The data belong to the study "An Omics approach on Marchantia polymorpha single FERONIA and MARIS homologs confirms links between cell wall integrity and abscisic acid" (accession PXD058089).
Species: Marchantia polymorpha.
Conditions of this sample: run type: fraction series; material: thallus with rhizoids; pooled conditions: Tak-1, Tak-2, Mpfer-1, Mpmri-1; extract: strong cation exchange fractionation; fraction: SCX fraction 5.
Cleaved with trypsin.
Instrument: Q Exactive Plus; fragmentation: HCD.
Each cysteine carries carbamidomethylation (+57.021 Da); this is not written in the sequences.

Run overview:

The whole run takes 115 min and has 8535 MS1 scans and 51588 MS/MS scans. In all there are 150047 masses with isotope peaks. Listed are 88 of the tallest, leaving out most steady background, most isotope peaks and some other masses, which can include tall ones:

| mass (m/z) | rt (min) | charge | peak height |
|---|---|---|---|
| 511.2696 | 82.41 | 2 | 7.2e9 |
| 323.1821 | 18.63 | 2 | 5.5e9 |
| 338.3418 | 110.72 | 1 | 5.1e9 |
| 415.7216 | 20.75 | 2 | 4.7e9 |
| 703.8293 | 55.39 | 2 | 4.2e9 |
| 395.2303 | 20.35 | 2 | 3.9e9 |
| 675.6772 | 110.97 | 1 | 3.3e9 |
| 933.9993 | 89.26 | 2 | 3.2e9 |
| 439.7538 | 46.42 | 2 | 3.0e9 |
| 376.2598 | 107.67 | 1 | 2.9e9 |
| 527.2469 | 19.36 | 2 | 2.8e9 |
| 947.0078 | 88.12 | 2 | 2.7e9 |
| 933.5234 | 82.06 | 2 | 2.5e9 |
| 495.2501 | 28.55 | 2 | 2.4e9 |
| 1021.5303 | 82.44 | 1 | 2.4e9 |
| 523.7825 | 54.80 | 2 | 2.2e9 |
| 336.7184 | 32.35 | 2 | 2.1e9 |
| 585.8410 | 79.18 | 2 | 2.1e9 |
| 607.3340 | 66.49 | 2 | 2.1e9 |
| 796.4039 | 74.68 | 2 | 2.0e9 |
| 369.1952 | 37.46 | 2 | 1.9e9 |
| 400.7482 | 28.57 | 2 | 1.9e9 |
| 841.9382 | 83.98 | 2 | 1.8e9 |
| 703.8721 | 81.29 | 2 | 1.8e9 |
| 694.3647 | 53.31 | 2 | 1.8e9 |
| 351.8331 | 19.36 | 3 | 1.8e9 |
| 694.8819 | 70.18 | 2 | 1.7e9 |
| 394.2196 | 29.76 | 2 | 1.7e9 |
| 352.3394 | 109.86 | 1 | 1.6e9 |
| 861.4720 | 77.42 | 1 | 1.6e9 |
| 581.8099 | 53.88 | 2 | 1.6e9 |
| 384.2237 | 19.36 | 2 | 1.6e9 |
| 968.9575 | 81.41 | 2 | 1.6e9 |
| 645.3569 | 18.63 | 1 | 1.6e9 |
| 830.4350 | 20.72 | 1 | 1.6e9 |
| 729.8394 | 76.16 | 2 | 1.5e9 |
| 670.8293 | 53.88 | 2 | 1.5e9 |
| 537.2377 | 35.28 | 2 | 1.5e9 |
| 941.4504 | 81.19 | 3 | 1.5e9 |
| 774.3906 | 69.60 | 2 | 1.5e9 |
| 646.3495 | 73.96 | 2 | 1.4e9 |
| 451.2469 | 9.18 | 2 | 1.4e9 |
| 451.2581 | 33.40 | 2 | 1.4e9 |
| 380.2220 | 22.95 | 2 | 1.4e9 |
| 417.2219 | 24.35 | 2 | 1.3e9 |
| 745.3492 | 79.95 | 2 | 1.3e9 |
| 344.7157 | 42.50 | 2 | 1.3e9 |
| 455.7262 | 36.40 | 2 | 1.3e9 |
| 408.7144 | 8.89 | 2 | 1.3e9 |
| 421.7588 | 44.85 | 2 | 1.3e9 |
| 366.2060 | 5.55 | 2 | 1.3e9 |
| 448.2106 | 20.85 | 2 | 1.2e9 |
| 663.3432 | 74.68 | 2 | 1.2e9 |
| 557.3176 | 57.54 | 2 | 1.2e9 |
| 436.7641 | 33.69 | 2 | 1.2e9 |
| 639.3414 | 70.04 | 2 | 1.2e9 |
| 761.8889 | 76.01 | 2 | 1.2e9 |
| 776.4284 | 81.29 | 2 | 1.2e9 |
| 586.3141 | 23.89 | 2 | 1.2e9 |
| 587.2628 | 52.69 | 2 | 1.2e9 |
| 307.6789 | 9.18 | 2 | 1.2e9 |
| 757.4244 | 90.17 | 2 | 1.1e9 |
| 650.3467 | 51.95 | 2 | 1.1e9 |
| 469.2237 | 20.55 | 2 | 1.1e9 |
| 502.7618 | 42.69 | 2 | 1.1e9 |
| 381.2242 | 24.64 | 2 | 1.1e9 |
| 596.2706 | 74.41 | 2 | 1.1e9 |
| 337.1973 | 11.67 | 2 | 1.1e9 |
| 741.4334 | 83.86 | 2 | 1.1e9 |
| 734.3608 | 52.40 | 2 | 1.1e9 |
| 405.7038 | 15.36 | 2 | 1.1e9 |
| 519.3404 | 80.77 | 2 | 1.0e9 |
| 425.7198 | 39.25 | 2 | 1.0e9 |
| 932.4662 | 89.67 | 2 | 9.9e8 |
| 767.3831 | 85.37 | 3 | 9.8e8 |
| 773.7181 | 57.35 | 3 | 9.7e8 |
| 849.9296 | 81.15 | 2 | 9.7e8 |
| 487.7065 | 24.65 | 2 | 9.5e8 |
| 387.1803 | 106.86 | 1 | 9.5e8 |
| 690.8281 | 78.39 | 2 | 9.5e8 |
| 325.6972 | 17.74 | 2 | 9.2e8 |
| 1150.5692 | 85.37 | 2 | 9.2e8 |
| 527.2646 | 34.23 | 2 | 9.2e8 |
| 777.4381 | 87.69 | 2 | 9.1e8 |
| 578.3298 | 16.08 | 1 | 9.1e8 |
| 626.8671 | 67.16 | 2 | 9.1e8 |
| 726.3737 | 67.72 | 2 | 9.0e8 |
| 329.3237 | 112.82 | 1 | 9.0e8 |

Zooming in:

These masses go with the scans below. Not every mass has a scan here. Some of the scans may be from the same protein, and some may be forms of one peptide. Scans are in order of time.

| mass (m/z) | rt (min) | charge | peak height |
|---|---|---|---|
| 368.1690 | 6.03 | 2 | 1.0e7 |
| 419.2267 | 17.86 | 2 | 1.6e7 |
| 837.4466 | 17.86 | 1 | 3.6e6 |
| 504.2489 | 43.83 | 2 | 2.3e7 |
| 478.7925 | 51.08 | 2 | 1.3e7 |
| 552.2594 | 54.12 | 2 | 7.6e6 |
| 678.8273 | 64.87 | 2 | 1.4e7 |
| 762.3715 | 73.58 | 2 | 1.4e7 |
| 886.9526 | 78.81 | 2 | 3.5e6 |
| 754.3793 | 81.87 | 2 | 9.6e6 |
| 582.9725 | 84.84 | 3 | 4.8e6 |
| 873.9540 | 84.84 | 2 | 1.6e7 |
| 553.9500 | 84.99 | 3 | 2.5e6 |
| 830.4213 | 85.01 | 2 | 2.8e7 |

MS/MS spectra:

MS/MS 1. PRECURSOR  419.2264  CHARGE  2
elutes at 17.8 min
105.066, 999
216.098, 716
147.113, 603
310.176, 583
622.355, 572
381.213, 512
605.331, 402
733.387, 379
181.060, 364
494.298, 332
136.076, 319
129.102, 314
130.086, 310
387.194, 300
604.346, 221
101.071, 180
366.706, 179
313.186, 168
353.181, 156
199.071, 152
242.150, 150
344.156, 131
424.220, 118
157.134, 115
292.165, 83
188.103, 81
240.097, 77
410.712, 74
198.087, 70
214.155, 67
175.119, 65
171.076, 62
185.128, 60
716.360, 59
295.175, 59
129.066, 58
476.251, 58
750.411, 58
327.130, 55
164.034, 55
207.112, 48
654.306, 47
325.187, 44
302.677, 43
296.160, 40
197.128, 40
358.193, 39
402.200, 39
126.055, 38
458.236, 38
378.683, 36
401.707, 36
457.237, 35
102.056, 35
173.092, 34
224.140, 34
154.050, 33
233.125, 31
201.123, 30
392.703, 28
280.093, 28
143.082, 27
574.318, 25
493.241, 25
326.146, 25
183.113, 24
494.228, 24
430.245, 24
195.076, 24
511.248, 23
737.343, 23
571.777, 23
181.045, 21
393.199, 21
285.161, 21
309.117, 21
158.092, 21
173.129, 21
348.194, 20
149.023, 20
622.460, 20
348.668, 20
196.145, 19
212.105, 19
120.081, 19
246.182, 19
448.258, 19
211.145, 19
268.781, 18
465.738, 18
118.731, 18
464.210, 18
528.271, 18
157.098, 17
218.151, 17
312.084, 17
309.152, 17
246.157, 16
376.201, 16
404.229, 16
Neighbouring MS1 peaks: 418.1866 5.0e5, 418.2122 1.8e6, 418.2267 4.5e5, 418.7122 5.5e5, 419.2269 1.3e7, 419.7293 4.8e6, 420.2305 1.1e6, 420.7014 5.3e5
Fragment assignments: 147.113 -> y1+; 310.176 -> y2+; 381.213 -> y3+; 494.298 -> y4+; 622.355 -> y5+; 750.411 -> y6+; 216.098 -> b2+; 344.156 -> b3+; 457.237 -> b4+; 129.102 -> y1-H2O+; 130.086 -> y1-NH3+; 292.165 -> y2-H2O+; 605.331 -> y5-NH3+; 733.387 -> y6-NH3+; 198.087 -> b2-H2O+; 199.071 -> b2-NH3+; 326.146 -> b3-H2O+; 327.130 -> b3-NH3+; 511.248 -> b5-NH3+; 188.103 -> a2+; 410.712 -> p-NH3++; 157.134 -> int(LA-CO); 185.128 -> int(LA); 214.155 -> int(QL-CO); 242.150 -> int(QL); 313.186 -> int(QLA); 348.194 -> int(LAY); 476.251 -> int(QLAY); 101.071 -> immonium Q; 136.076 -> immonium Y
Peptide candidates:
  SQQLAYK: almost certain

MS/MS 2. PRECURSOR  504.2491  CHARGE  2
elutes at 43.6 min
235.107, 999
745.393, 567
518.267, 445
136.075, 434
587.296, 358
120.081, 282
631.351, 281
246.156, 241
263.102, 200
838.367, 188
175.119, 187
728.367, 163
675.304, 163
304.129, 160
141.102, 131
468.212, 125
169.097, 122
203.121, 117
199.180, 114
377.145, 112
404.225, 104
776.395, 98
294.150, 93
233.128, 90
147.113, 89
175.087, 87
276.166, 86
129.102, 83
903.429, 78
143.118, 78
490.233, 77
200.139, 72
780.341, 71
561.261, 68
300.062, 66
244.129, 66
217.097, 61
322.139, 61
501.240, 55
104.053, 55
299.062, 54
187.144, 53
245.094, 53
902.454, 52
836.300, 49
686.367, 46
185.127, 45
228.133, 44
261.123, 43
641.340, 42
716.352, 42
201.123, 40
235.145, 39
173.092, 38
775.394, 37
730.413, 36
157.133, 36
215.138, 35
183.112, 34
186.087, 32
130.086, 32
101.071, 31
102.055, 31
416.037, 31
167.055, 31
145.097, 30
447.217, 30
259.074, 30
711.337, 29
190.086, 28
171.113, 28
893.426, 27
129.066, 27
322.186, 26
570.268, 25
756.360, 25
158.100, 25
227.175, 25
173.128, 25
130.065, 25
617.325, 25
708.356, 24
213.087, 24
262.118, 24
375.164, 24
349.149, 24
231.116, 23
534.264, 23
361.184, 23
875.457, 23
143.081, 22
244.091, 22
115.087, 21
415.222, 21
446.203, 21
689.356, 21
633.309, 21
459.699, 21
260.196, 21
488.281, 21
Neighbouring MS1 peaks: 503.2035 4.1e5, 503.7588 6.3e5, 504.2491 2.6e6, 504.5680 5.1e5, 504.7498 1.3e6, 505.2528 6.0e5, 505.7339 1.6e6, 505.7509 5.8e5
Fragment assignments: 175.119 -> y1+; 276.166 -> y2+; 404.225 -> y3+; 518.267 -> y4+; 631.351 -> y5+; 745.393 -> y6+; 263.102 -> b2+; 377.145 -> b3+; 490.233 -> b4+; 501.240 -> y4-NH3+; 728.367 -> y6-NH3+; 245.094 -> b2-H2O+; 235.107 -> a2+; 349.149 -> a3+; 200.139 -> int(NL-CO); 228.133 -> int(NL); 262.118 -> int(FN); 101.071 -> immonium Q; 120.081 -> immonium F
Peptide candidates:
  DFNLNQTR: almost certain

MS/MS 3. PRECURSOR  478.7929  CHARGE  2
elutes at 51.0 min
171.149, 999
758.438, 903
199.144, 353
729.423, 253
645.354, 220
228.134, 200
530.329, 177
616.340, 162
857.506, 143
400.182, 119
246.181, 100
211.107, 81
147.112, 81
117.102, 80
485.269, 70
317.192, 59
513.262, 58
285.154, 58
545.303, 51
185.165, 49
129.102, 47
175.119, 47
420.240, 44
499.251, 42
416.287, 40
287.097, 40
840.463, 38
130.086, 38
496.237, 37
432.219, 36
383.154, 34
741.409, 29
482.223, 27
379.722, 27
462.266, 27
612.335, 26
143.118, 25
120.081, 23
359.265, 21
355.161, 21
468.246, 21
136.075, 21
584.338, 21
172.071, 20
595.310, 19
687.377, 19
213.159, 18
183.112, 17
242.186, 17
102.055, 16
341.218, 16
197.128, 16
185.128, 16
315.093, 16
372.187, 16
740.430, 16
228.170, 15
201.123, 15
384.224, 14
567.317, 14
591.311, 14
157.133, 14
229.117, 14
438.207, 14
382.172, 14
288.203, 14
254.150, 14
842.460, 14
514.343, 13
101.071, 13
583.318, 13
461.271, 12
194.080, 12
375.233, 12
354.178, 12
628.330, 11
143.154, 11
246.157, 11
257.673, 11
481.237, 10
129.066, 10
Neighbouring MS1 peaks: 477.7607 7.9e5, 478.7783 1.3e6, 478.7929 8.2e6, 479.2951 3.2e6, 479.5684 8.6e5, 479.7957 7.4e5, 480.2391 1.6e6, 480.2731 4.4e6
Fragment assignments: 147.112 -> y1+; 246.181 -> y2+; 359.265 -> y3+; 416.287 -> y4+; 530.329 -> y5+; 645.354 -> y6+; 758.438 -> y7+; 379.722 -> y7++; 857.506 -> y8+; 199.144 -> b2+; 129.102 -> y1-H2O+; 130.086 -> y1-NH3+; 228.170 -> y2-H2O+; 628.330 -> y6-NH3+; 740.430 -> y7-H2O+; 741.409 -> y7-NH3+; 171.149 -> a2+; 172.071 -> int(NG); 185.165 -> int(VL-CO); 201.123 -> int(LD-CO); 213.159 -> int(VL); 229.117 -> int(LD); 285.154 -> int(NGI); 287.097 -> int(DNG); 384.224 -> int(NGIV); 400.182 -> int(LDNG)
Peptide candidates:
  VVLDNGIVK: almost certain

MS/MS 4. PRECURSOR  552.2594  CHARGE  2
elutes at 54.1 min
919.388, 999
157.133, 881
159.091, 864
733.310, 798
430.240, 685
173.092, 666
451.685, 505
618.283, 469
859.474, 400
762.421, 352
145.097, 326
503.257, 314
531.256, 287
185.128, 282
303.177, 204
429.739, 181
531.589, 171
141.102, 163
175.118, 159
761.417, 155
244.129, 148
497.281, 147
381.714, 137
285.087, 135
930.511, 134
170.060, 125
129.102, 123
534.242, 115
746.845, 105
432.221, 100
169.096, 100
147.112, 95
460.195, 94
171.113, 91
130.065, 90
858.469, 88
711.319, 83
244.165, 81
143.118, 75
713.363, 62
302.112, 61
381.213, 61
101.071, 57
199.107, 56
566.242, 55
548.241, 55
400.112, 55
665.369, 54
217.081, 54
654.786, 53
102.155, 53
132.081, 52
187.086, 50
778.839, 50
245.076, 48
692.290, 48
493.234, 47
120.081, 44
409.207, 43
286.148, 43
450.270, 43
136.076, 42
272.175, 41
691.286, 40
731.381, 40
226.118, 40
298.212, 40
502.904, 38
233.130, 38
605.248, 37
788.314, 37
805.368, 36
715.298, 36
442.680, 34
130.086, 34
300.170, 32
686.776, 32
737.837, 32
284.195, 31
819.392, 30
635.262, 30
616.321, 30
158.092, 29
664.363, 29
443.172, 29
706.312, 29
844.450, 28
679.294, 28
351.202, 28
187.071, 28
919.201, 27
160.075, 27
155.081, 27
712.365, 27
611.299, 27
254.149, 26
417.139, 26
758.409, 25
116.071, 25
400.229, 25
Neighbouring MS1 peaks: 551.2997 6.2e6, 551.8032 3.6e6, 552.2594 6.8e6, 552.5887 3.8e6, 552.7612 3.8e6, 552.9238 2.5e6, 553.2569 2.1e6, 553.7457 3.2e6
Fragment assignments: 175.118 -> y1+; 303.177 -> y2+; 432.221 -> y3+; 503.257 -> y4+; 618.283 -> y5+; 733.310 -> y6+; 919.388 -> y7+; 460.195 -> y7++; 185.128 -> b2+; 158.092 -> y1-NH3+; 286.148 -> y2-NH3+; 715.298 -> y6-H2O+; 451.685 -> y7-NH3++; 157.133 -> a2+; 187.071 -> int(DA); 272.175 -> int(LW-CO); 300.170 -> int(LW); 302.112 -> int(WD); 417.139 -> int(WDD); 101.071 -> immonium Q; 159.091 -> immonium W
Peptide candidates:
  ALWDDAEQR: almost certain
Probably mixed in: TAAPPGVVFDK/2 at m/z 551.30, with 147.112 -> y1+; 173.092 -> b2+; 244.129 -> b3+; 409.207 -> y3+; 664.363 -> y6+; 761.417 -> y7+; 858.469 -> y8+

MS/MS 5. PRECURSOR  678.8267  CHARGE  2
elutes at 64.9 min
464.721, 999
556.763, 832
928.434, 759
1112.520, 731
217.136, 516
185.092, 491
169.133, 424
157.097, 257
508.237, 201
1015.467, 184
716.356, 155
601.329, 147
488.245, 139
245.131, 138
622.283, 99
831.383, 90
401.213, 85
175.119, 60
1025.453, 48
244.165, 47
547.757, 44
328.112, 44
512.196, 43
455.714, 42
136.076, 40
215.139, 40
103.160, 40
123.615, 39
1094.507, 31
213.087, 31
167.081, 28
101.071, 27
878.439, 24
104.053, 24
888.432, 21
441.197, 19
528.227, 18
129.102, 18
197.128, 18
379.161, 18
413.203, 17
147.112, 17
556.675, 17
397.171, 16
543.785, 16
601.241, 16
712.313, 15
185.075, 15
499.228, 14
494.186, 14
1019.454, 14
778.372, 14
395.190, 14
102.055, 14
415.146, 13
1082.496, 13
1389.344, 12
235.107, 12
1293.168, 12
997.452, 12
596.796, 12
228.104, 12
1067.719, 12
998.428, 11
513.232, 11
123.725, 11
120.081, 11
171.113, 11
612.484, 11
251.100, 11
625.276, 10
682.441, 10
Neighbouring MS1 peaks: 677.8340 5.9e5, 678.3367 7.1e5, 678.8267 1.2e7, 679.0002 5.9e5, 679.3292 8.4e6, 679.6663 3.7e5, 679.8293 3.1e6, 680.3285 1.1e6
Fragment assignments: 175.119 -> y1+; 401.213 -> y3+; 488.245 -> y4+; 601.329 -> y5+; 716.356 -> y6+; 831.383 -> y7+; 928.434 -> y8+; 464.721 -> y8++; 1015.467 -> y9+; 508.237 -> y9++; 1112.520 -> y10+; 556.763 -> y10++; 622.283 -> y11++; 245.131 -> b2+; 455.714 -> y8-H2O++; 997.452 -> y9-H2O+; 499.228 -> y9-H2O++; 1094.507 -> y10-H2O+; 547.757 -> y10-H2O++; 217.136 -> a2+; 157.097 -> int(PS-CO); 167.081 -> int(PS-H2O); 185.092 -> int(PS); 213.087 -> int(PD); 328.112 -> int(PDD); 397.171 -> int(PSPD); 413.203 -> int(DLSP); 415.146 -> int(SPDD); 441.197 -> int(PDDL); 512.196 -> int(PSPDD); 528.227 -> int(PDDLS); 102.055 -> immonium E; 104.053 -> immonium M
Peptide candidates:
  LMPSPDDLSPER: almost certain

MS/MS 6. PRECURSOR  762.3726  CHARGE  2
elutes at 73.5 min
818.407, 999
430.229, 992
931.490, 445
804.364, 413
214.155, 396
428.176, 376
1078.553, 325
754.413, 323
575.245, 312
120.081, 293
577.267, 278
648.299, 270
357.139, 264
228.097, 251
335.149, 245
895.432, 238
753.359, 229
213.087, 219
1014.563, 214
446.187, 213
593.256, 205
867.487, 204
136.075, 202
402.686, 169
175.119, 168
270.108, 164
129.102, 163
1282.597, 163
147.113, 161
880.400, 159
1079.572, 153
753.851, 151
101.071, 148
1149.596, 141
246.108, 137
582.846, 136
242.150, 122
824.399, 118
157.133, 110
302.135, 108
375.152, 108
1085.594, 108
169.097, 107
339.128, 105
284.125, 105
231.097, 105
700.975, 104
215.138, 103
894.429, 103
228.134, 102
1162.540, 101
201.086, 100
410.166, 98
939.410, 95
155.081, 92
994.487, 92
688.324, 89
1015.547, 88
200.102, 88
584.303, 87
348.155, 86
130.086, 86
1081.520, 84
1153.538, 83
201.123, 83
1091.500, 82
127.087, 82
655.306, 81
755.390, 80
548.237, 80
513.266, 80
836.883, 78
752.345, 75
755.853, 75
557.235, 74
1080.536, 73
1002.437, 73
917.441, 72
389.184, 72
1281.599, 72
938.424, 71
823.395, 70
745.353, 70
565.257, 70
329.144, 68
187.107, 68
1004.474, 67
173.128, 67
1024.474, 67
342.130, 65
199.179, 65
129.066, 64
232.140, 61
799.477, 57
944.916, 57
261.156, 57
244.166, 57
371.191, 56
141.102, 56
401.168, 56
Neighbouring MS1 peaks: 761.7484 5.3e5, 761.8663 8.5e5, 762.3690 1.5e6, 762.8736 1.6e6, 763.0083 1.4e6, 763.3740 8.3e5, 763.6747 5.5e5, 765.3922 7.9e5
Fragment assignments: 147.113 -> y1+; 430.229 -> y4+; 577.267 -> y5+; 648.299 -> y6+; 818.407 -> y8+; 931.490 -> y9+; 1078.553 -> y10+; 1149.596 -> y11+; 246.108 -> b3+; 375.152 -> b4+; 446.187 -> b5+; 593.256 -> b6+; 129.102 -> y1-H2O+; 130.086 -> y1-NH3+; 513.266 -> y5-CH4SO+; 584.303 -> y6-CH4SO+; 754.413 -> y8-CH4SO+; 867.487 -> y9-CH4SO+; 1014.563 -> y10-CH4SO+; 1085.594 -> y11-CH4SO+; 228.097 -> b3-H2O+; 357.139 -> b4-H2O+; 428.176 -> b5-H2O+; 575.245 -> b6-H2O+; 688.324 -> b7-H2O+; 745.353 -> b8-H2O+; 565.257 -> a6+; 127.087 -> int(PG-CO); 155.081 -> int(PG); 201.086 -> int(EA); 213.087 -> int(TE-H2O); 231.097 -> int(TE); 242.150 -> int(GLA); 284.125 -> int(PGE); 302.135 -> int(TEA); 348.155 -> int(EAF); 389.184 -> int(GLAM(+15.99)); 120.081 -> immonium F
Peptide candidates:
  SGTEAFIGLAM(+15.99)PGEK: almost certain

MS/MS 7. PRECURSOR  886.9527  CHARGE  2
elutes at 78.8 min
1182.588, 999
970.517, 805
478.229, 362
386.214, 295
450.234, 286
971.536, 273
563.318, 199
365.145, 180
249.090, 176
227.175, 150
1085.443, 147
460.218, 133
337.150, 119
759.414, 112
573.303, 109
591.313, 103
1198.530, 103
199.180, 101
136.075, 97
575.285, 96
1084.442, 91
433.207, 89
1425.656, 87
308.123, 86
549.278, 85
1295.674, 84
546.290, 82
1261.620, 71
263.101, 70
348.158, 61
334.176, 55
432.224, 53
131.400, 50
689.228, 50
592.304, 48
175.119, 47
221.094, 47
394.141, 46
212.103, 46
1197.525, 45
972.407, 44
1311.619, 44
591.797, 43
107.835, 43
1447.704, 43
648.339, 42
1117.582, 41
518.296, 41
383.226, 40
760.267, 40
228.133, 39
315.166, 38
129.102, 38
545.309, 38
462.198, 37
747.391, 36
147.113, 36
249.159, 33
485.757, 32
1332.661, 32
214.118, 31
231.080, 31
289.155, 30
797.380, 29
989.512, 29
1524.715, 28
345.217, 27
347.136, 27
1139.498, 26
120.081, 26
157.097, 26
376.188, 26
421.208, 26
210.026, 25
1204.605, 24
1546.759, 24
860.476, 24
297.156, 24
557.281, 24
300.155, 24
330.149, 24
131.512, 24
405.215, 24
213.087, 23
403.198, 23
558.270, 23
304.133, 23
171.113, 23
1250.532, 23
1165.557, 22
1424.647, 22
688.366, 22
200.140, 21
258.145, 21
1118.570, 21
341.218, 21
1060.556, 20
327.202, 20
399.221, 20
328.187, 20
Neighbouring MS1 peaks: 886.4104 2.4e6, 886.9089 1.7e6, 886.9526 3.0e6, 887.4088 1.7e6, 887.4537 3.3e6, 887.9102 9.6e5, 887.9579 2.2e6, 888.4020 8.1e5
Fragment assignments: 175.119 -> y1+; 386.214 -> y3+; 549.278 -> y4+; 759.414 -> y6+; 970.517 -> y8+; 485.757 -> y8++; 1182.588 -> y10+; 591.797 -> y10++; 1295.674 -> y11+; 648.339 -> y11++; 171.113 -> b2+; 258.145 -> b3+; 315.166 -> b4+; 478.229 -> b5+; 591.313 -> b6+; 688.366 -> b7+; 1165.557 -> y10-NH3+; 297.156 -> b4-H2O+; 460.218 -> b5-H2O+; 573.303 -> b6-H2O+; 450.234 -> a5+; 563.318 -> a6+; 212.103 -> int(PN); 213.087 -> int(PD); 221.094 -> int(GY); 308.123 -> int(SGY); 334.176 -> int(GYI); 365.145 -> int(GSGY); 421.208 -> int(SGYI); 136.075 -> immonium Y; 592.304 -> y10++ isotope
Peptide candidates:
  IGSGYIPDPNPLYPNR: almost certain

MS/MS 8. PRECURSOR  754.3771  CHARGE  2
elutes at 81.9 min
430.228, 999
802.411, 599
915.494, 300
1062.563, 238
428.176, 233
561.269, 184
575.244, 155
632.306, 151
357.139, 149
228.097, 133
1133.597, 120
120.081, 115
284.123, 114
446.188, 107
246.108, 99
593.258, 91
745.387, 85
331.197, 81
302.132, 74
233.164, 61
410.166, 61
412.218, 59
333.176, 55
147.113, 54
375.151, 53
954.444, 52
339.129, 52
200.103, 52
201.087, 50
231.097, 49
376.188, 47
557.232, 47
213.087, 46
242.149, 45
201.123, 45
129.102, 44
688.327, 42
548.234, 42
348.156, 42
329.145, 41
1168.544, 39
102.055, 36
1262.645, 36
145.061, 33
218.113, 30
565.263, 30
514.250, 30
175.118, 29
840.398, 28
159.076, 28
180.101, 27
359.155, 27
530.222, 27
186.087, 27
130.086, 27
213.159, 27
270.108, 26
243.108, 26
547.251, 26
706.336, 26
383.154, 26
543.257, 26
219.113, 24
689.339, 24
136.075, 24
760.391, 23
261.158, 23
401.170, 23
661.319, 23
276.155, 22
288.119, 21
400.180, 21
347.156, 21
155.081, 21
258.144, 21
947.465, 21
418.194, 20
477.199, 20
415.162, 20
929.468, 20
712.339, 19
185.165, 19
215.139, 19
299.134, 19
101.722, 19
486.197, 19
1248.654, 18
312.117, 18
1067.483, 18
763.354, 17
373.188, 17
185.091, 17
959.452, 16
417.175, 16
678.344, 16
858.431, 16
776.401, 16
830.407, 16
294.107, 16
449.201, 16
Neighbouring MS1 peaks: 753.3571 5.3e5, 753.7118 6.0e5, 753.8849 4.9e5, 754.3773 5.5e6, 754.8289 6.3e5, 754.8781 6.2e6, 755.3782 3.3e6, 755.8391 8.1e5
Against scan 6, the neutral mass is about 15.99 Da lighter. Recurring here: scan 6's b3+, b4+, b5+, b6+, y1+ and y4+. Shifted by that mass: that scan's y5+ to 561.269, y6+ to 632.306, y8+ to 802.411, y9+ to 915.494, y10+ to 1062.563.
Fragment assignments: 147.113 -> y1+; 276.155 -> y2+; 333.176 -> y3+; 430.228 -> y4+; 561.269 -> y5+; 632.306 -> y6+; 745.387 -> y7+; 802.411 -> y8+; 915.494 -> y9+; 1062.563 -> y10+; 1133.597 -> y11+; 1262.645 -> y12+; 145.061 -> b2+; 246.108 -> b3+; 375.151 -> b4+; 446.188 -> b5+; 593.258 -> b6+; 706.336 -> b7+; 763.354 -> b8+; 129.102 -> y1-H2O+; 130.086 -> y1-NH3+; 258.144 -> y2-H2O+; 412.218 -> y4-H2O+; 543.257 -> y5-H2O+; 228.097 -> b3-H2O+; 357.139 -> b4-H2O+; 428.176 -> b5-H2O+; 575.244 -> b6-H2O+; 688.327 -> b7-H2O+; 858.431 -> b9-H2O+; 929.468 -> b10-H2O+; 218.113 -> a3+; 347.156 -> a4+; 418.194 -> a5+; 565.263 -> a6+; 678.344 -> a7+; 155.081 -> int(PG); 159.076 -> int(GT); 201.087 -> int(EA); 213.087 -> int(TE-H2O); 219.113 -> int(AF); 231.097 -> int(TE); 233.164 -> int(FI-CO); 242.149 -> int(GLA); 261.158 -> int(FI); 270.108 -> int(GTE-H2O); 284.123 -> int(PGE); 288.119 -> int(GTE); 302.132 -> int(TEA); 348.156 -> int(EAF); 359.155 -> int(GTEA); 373.188 -> int(GLAM); 415.162 -> int(MPGE); 449.201 -> int(TEAF); 102.055 -> immonium E; 120.081 -> immonium F
Peptide candidates:
  SGTEAFIGLAMPGEK: almost certain

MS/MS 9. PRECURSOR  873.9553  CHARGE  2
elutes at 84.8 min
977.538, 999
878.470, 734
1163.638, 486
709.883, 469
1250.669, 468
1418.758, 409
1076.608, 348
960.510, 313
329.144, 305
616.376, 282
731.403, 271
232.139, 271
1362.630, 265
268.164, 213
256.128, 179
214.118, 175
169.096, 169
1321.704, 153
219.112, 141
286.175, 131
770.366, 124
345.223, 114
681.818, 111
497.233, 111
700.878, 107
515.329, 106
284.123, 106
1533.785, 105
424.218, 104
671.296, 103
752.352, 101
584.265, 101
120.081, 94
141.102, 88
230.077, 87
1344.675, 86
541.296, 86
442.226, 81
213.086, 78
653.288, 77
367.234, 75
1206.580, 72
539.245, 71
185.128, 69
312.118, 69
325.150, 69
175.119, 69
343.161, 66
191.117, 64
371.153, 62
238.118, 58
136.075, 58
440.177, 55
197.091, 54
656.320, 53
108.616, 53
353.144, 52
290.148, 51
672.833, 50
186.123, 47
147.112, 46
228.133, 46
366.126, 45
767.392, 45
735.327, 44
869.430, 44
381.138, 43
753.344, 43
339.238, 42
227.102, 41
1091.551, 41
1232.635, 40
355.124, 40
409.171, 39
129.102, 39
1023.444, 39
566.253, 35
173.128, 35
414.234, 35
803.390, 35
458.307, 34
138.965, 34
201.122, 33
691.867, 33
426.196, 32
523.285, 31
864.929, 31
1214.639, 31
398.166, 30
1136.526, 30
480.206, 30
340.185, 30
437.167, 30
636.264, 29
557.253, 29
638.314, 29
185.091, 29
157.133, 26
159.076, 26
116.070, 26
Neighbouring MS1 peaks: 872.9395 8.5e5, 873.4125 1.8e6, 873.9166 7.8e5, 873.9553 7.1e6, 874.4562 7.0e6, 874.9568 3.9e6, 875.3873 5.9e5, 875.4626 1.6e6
Fragment assignments: 175.119 -> y1+; 232.139 -> y2+; 345.223 -> y3+; 458.307 -> y4+; 515.329 -> y5+; 616.376 -> y6+; 731.403 -> y7+; 878.470 -> y8+; 977.538 -> y9+; 1076.608 -> y10+; 1163.638 -> y11+; 1250.669 -> y12+; 1321.704 -> y13+; 1418.758 -> y14+; 709.883 -> y14++; 1533.785 -> y15+; 767.392 -> y15++; 214.118 -> b2+; 329.144 -> b3+; 426.196 -> b4+; 497.233 -> b5+; 584.265 -> b6+; 671.296 -> b7+; 770.366 -> b8+; 869.430 -> b9+; 960.510 -> y9-NH3+; 700.878 -> y14-H2O++; 197.091 -> b2-NH3+; 312.118 -> b3-NH3+; 409.171 -> b4-NH3+; 480.206 -> b5-NH3+; 566.253 -> b6-H2O+; 653.288 -> b7-H2O+; 752.352 -> b8-H2O+; 753.344 -> b8-NH3+; 186.123 -> a2+; 141.102 -> int(PA-CO); 159.076 -> int(AS); 169.096 -> int(PA); 185.091 -> int(DP-CO); 213.086 -> int(DP); 230.077 -> int(ND); 238.118 -> int(PAS-H2O); 256.128 -> int(PAS); 268.164 -> int(SVV-H2O); 284.123 -> int(DPA); 286.175 -> int(SVV); 343.161 -> int(PASS); 371.153 -> int(DPAS); 398.166 -> int(NDPA); 442.226 -> int(PASSV); 541.296 -> int(PASSVV); 120.081 -> immonium F
Peptide candidates:
  VNDPASSVVFDTGLIGR: almost certain

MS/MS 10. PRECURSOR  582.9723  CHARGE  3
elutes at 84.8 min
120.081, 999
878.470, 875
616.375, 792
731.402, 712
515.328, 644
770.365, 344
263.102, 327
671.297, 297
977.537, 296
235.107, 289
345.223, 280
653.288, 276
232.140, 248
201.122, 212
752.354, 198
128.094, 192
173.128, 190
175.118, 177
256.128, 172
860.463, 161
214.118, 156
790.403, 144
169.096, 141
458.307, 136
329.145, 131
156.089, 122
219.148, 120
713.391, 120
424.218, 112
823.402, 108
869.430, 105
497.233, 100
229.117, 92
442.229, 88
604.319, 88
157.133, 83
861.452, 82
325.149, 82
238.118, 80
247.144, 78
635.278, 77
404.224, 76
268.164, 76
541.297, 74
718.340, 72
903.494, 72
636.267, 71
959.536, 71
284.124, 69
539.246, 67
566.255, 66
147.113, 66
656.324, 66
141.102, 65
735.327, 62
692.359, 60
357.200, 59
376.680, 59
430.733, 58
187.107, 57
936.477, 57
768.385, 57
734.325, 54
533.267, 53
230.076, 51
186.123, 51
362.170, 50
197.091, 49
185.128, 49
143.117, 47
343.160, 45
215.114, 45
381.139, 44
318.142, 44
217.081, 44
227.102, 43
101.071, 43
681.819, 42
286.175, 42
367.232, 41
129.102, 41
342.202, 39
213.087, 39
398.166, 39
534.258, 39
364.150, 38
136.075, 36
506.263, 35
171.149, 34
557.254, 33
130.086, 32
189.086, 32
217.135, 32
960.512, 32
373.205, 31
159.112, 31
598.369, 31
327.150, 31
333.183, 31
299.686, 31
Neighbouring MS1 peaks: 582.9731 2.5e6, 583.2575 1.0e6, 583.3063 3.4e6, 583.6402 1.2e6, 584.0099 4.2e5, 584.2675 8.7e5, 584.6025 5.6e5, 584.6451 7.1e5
The same neutral mass as scan 9, in a different charge state and at about the same time. Recurring here: scan 9's y2+, y3+, y4+, y5+, y6+, y7+, y8+ and y9+.
Fragment assignments: 175.118 -> y1+; 232.140 -> y2+; 345.223 -> y3+; 458.307 -> y4+; 515.328 -> y5+; 616.375 -> y6+; 731.402 -> y7+; 878.470 -> y8+; 977.537 -> y9+; 214.118 -> b2+; 329.145 -> b3+; 497.233 -> b5+; 671.297 -> b7+; 770.365 -> b8+; 869.430 -> b9+; 215.114 -> y2-NH3+; 598.369 -> y6-H2O+; 299.686 -> y6-H2O++; 713.391 -> y7-H2O+; 357.200 -> y7-H2O++; 860.463 -> y8-H2O+; 861.452 -> y8-NH3+; 430.733 -> y8-H2O++; 959.536 -> y9-H2O+; 960.512 -> y9-NH3+; 197.091 -> b2-NH3+; 566.255 -> b6-H2O+; 653.288 -> b7-H2O+; 752.354 -> b8-H2O+; 186.123 -> a2+; 141.102 -> int(PA-CO); 159.112 -> int(SV-CO); 169.096 -> int(PA); 187.107 -> int(SV); 189.086 -> int(DT-CO); 213.087 -> int(DP); 217.081 -> int(DT); 219.148 -> int(VF-CO); 230.076 -> int(ND); 235.107 -> int(FD-CO); 238.118 -> int(PAS-H2O); 247.144 -> int(VF); 256.128 -> int(PAS); 263.102 -> int(FD); 268.164 -> int(SVV-H2O); 284.124 -> int(DPA); 286.175 -> int(SVV); 343.160 -> int(PASS); 362.170 -> int(VFD); 364.150 -> int(FDT); 373.205 -> int(SSVV); 398.166 -> int(NDPA); 442.229 -> int(PASSV); 541.297 -> int(PASSVV); 120.081 -> immonium F
Peptide candidates:
  VNDPASSVVFDTGLIGR: almost certain
Probably mixed in: DIIMVSDMIK/2 at m/z 582.80, with 147.113 -> y1+; 229.117 -> b2+; 342.202 -> b3+; 506.263 -> y4+; 692.359 -> y6+; 823.402 -> y7+

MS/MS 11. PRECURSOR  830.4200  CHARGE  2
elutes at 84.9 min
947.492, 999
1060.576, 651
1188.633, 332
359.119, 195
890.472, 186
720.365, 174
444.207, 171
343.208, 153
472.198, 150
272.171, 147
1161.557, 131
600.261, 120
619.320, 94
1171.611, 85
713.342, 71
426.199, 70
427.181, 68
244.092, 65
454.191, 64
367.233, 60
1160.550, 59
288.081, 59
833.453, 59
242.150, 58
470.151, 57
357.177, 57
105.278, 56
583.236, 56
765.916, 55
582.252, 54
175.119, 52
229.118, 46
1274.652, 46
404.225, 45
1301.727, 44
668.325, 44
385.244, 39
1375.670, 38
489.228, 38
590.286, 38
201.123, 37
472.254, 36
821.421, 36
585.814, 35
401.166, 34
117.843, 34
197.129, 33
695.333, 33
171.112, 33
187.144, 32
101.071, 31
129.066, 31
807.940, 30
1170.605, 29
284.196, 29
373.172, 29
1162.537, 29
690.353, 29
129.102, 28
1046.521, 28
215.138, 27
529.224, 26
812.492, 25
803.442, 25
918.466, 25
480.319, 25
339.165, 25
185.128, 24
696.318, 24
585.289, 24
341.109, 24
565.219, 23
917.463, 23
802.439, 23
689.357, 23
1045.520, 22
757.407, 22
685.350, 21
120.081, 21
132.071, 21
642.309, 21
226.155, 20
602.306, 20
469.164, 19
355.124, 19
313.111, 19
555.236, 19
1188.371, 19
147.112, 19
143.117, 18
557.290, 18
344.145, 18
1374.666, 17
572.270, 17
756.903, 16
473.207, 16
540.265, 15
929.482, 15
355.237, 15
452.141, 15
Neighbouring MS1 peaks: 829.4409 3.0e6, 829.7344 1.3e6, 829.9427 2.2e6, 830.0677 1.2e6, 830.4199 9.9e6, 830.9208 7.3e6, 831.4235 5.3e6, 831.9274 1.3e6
Fragment assignments: 175.119 -> y1+; 272.171 -> y2+; 343.208 -> y3+; 472.254 -> y4+; 619.320 -> y5+; 720.365 -> y6+; 833.453 -> y7+; 890.472 -> y8+; 947.492 -> y9+; 1060.576 -> y10+; 1188.633 -> y11+; 1301.727 -> y12+; 129.066 -> b2+; 244.092 -> b3+; 359.119 -> b4+; 472.198 -> b5+; 600.261 -> b6+; 713.342 -> b7+; 929.482 -> y9-H2O+; 1171.611 -> y11-NH3+; 585.814 -> y11-H2O++; 341.109 -> b4-H2O+; 454.191 -> b5-H2O+; 582.252 -> b6-H2O+; 583.236 -> b6-NH3+; 695.333 -> b7-H2O+; 696.318 -> b7-NH3+; 101.071 -> a2+; 444.207 -> a5+; 572.270 -> a6+; 685.350 -> a7+; 821.421 -> p-H2O++; 143.117 -> int(LG-CO); 171.112 -> int(LG); 187.144 -> int(LT-CO); 197.129 -> int(LT-H2O); 201.123 -> int(DL-CO); 215.138 -> int(LT); 229.118 -> int(DL); 242.150 -> int(LQ); 288.081 -> int(GDD); 344.145 -> int(DDL); 357.177 -> int(DLQ); 401.166 -> int(GDDL); 120.081 -> immonium F
Peptide candidates:
  AGDDLQLGGLTFEAPR: almost certain

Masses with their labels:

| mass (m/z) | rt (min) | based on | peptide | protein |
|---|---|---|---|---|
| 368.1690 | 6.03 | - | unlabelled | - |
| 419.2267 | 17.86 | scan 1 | SQQLAYK | rhamnogalacturonan endolyase (A0A176VQJ8) |
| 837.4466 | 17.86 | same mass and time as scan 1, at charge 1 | SQQLAYK | rhamnogalacturonan endolyase (A0A176VQJ8) |
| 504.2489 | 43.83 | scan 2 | DFNLNQTR | rhamnogalacturonan endolyase (A0A176VQJ8) |
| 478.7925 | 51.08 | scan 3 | VVLDNGIVK | rhamnogalacturonan endolyase (A0A176VQJ8) |
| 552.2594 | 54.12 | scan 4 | ALWDDAEQR | rhamnogalacturonan endolyase (A0A176VQJ8) |
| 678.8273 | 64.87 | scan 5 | LMPSPDDLSPER | rhamnogalacturonan endolyase (A0A176VQJ8) |
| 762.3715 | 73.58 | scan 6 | SGTEAFIGLAM(+15.99)PGEK | rhamnogalacturonan endolyase (A0A176VQJ8) |
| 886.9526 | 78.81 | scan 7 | IGSGYIPDPNPLYPNR | rhamnogalacturonan endolyase (A0A176VQJ8) |
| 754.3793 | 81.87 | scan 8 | SGTEAFIGLAMPGEK | rhamnogalacturonan endolyase (A0A176VQJ8) |
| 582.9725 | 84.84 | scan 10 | VNDPASSVVFDTGLIGR | rhamnogalacturonan endolyase (A0A176VQJ8) |
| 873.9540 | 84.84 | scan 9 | VNDPASSVVFDTGLIGR | rhamnogalacturonan endolyase (A0A176VQJ8) |
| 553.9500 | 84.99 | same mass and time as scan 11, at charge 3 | AGDDLQLGGLTFEAPR | rhamnogalacturonan endolyase (A0A176VQJ8) |
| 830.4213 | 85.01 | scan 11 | AGDDLQLGGLTFEAPR | rhamnogalacturonan endolyase (A0A176VQJ8) |

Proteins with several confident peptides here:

- Scans 1, 2, 3, 4, 5, 6, 7, 8, 9, 10 and 11: 9 peptides of rhamnogalacturonan endolyase (AXG93_731s1150, A0A176VQJ8). These scans cover residues 17-25, 138-145, 167-185, 302-310, 355-369, 425-440, 454-469 and 562-578 of its 636 residues.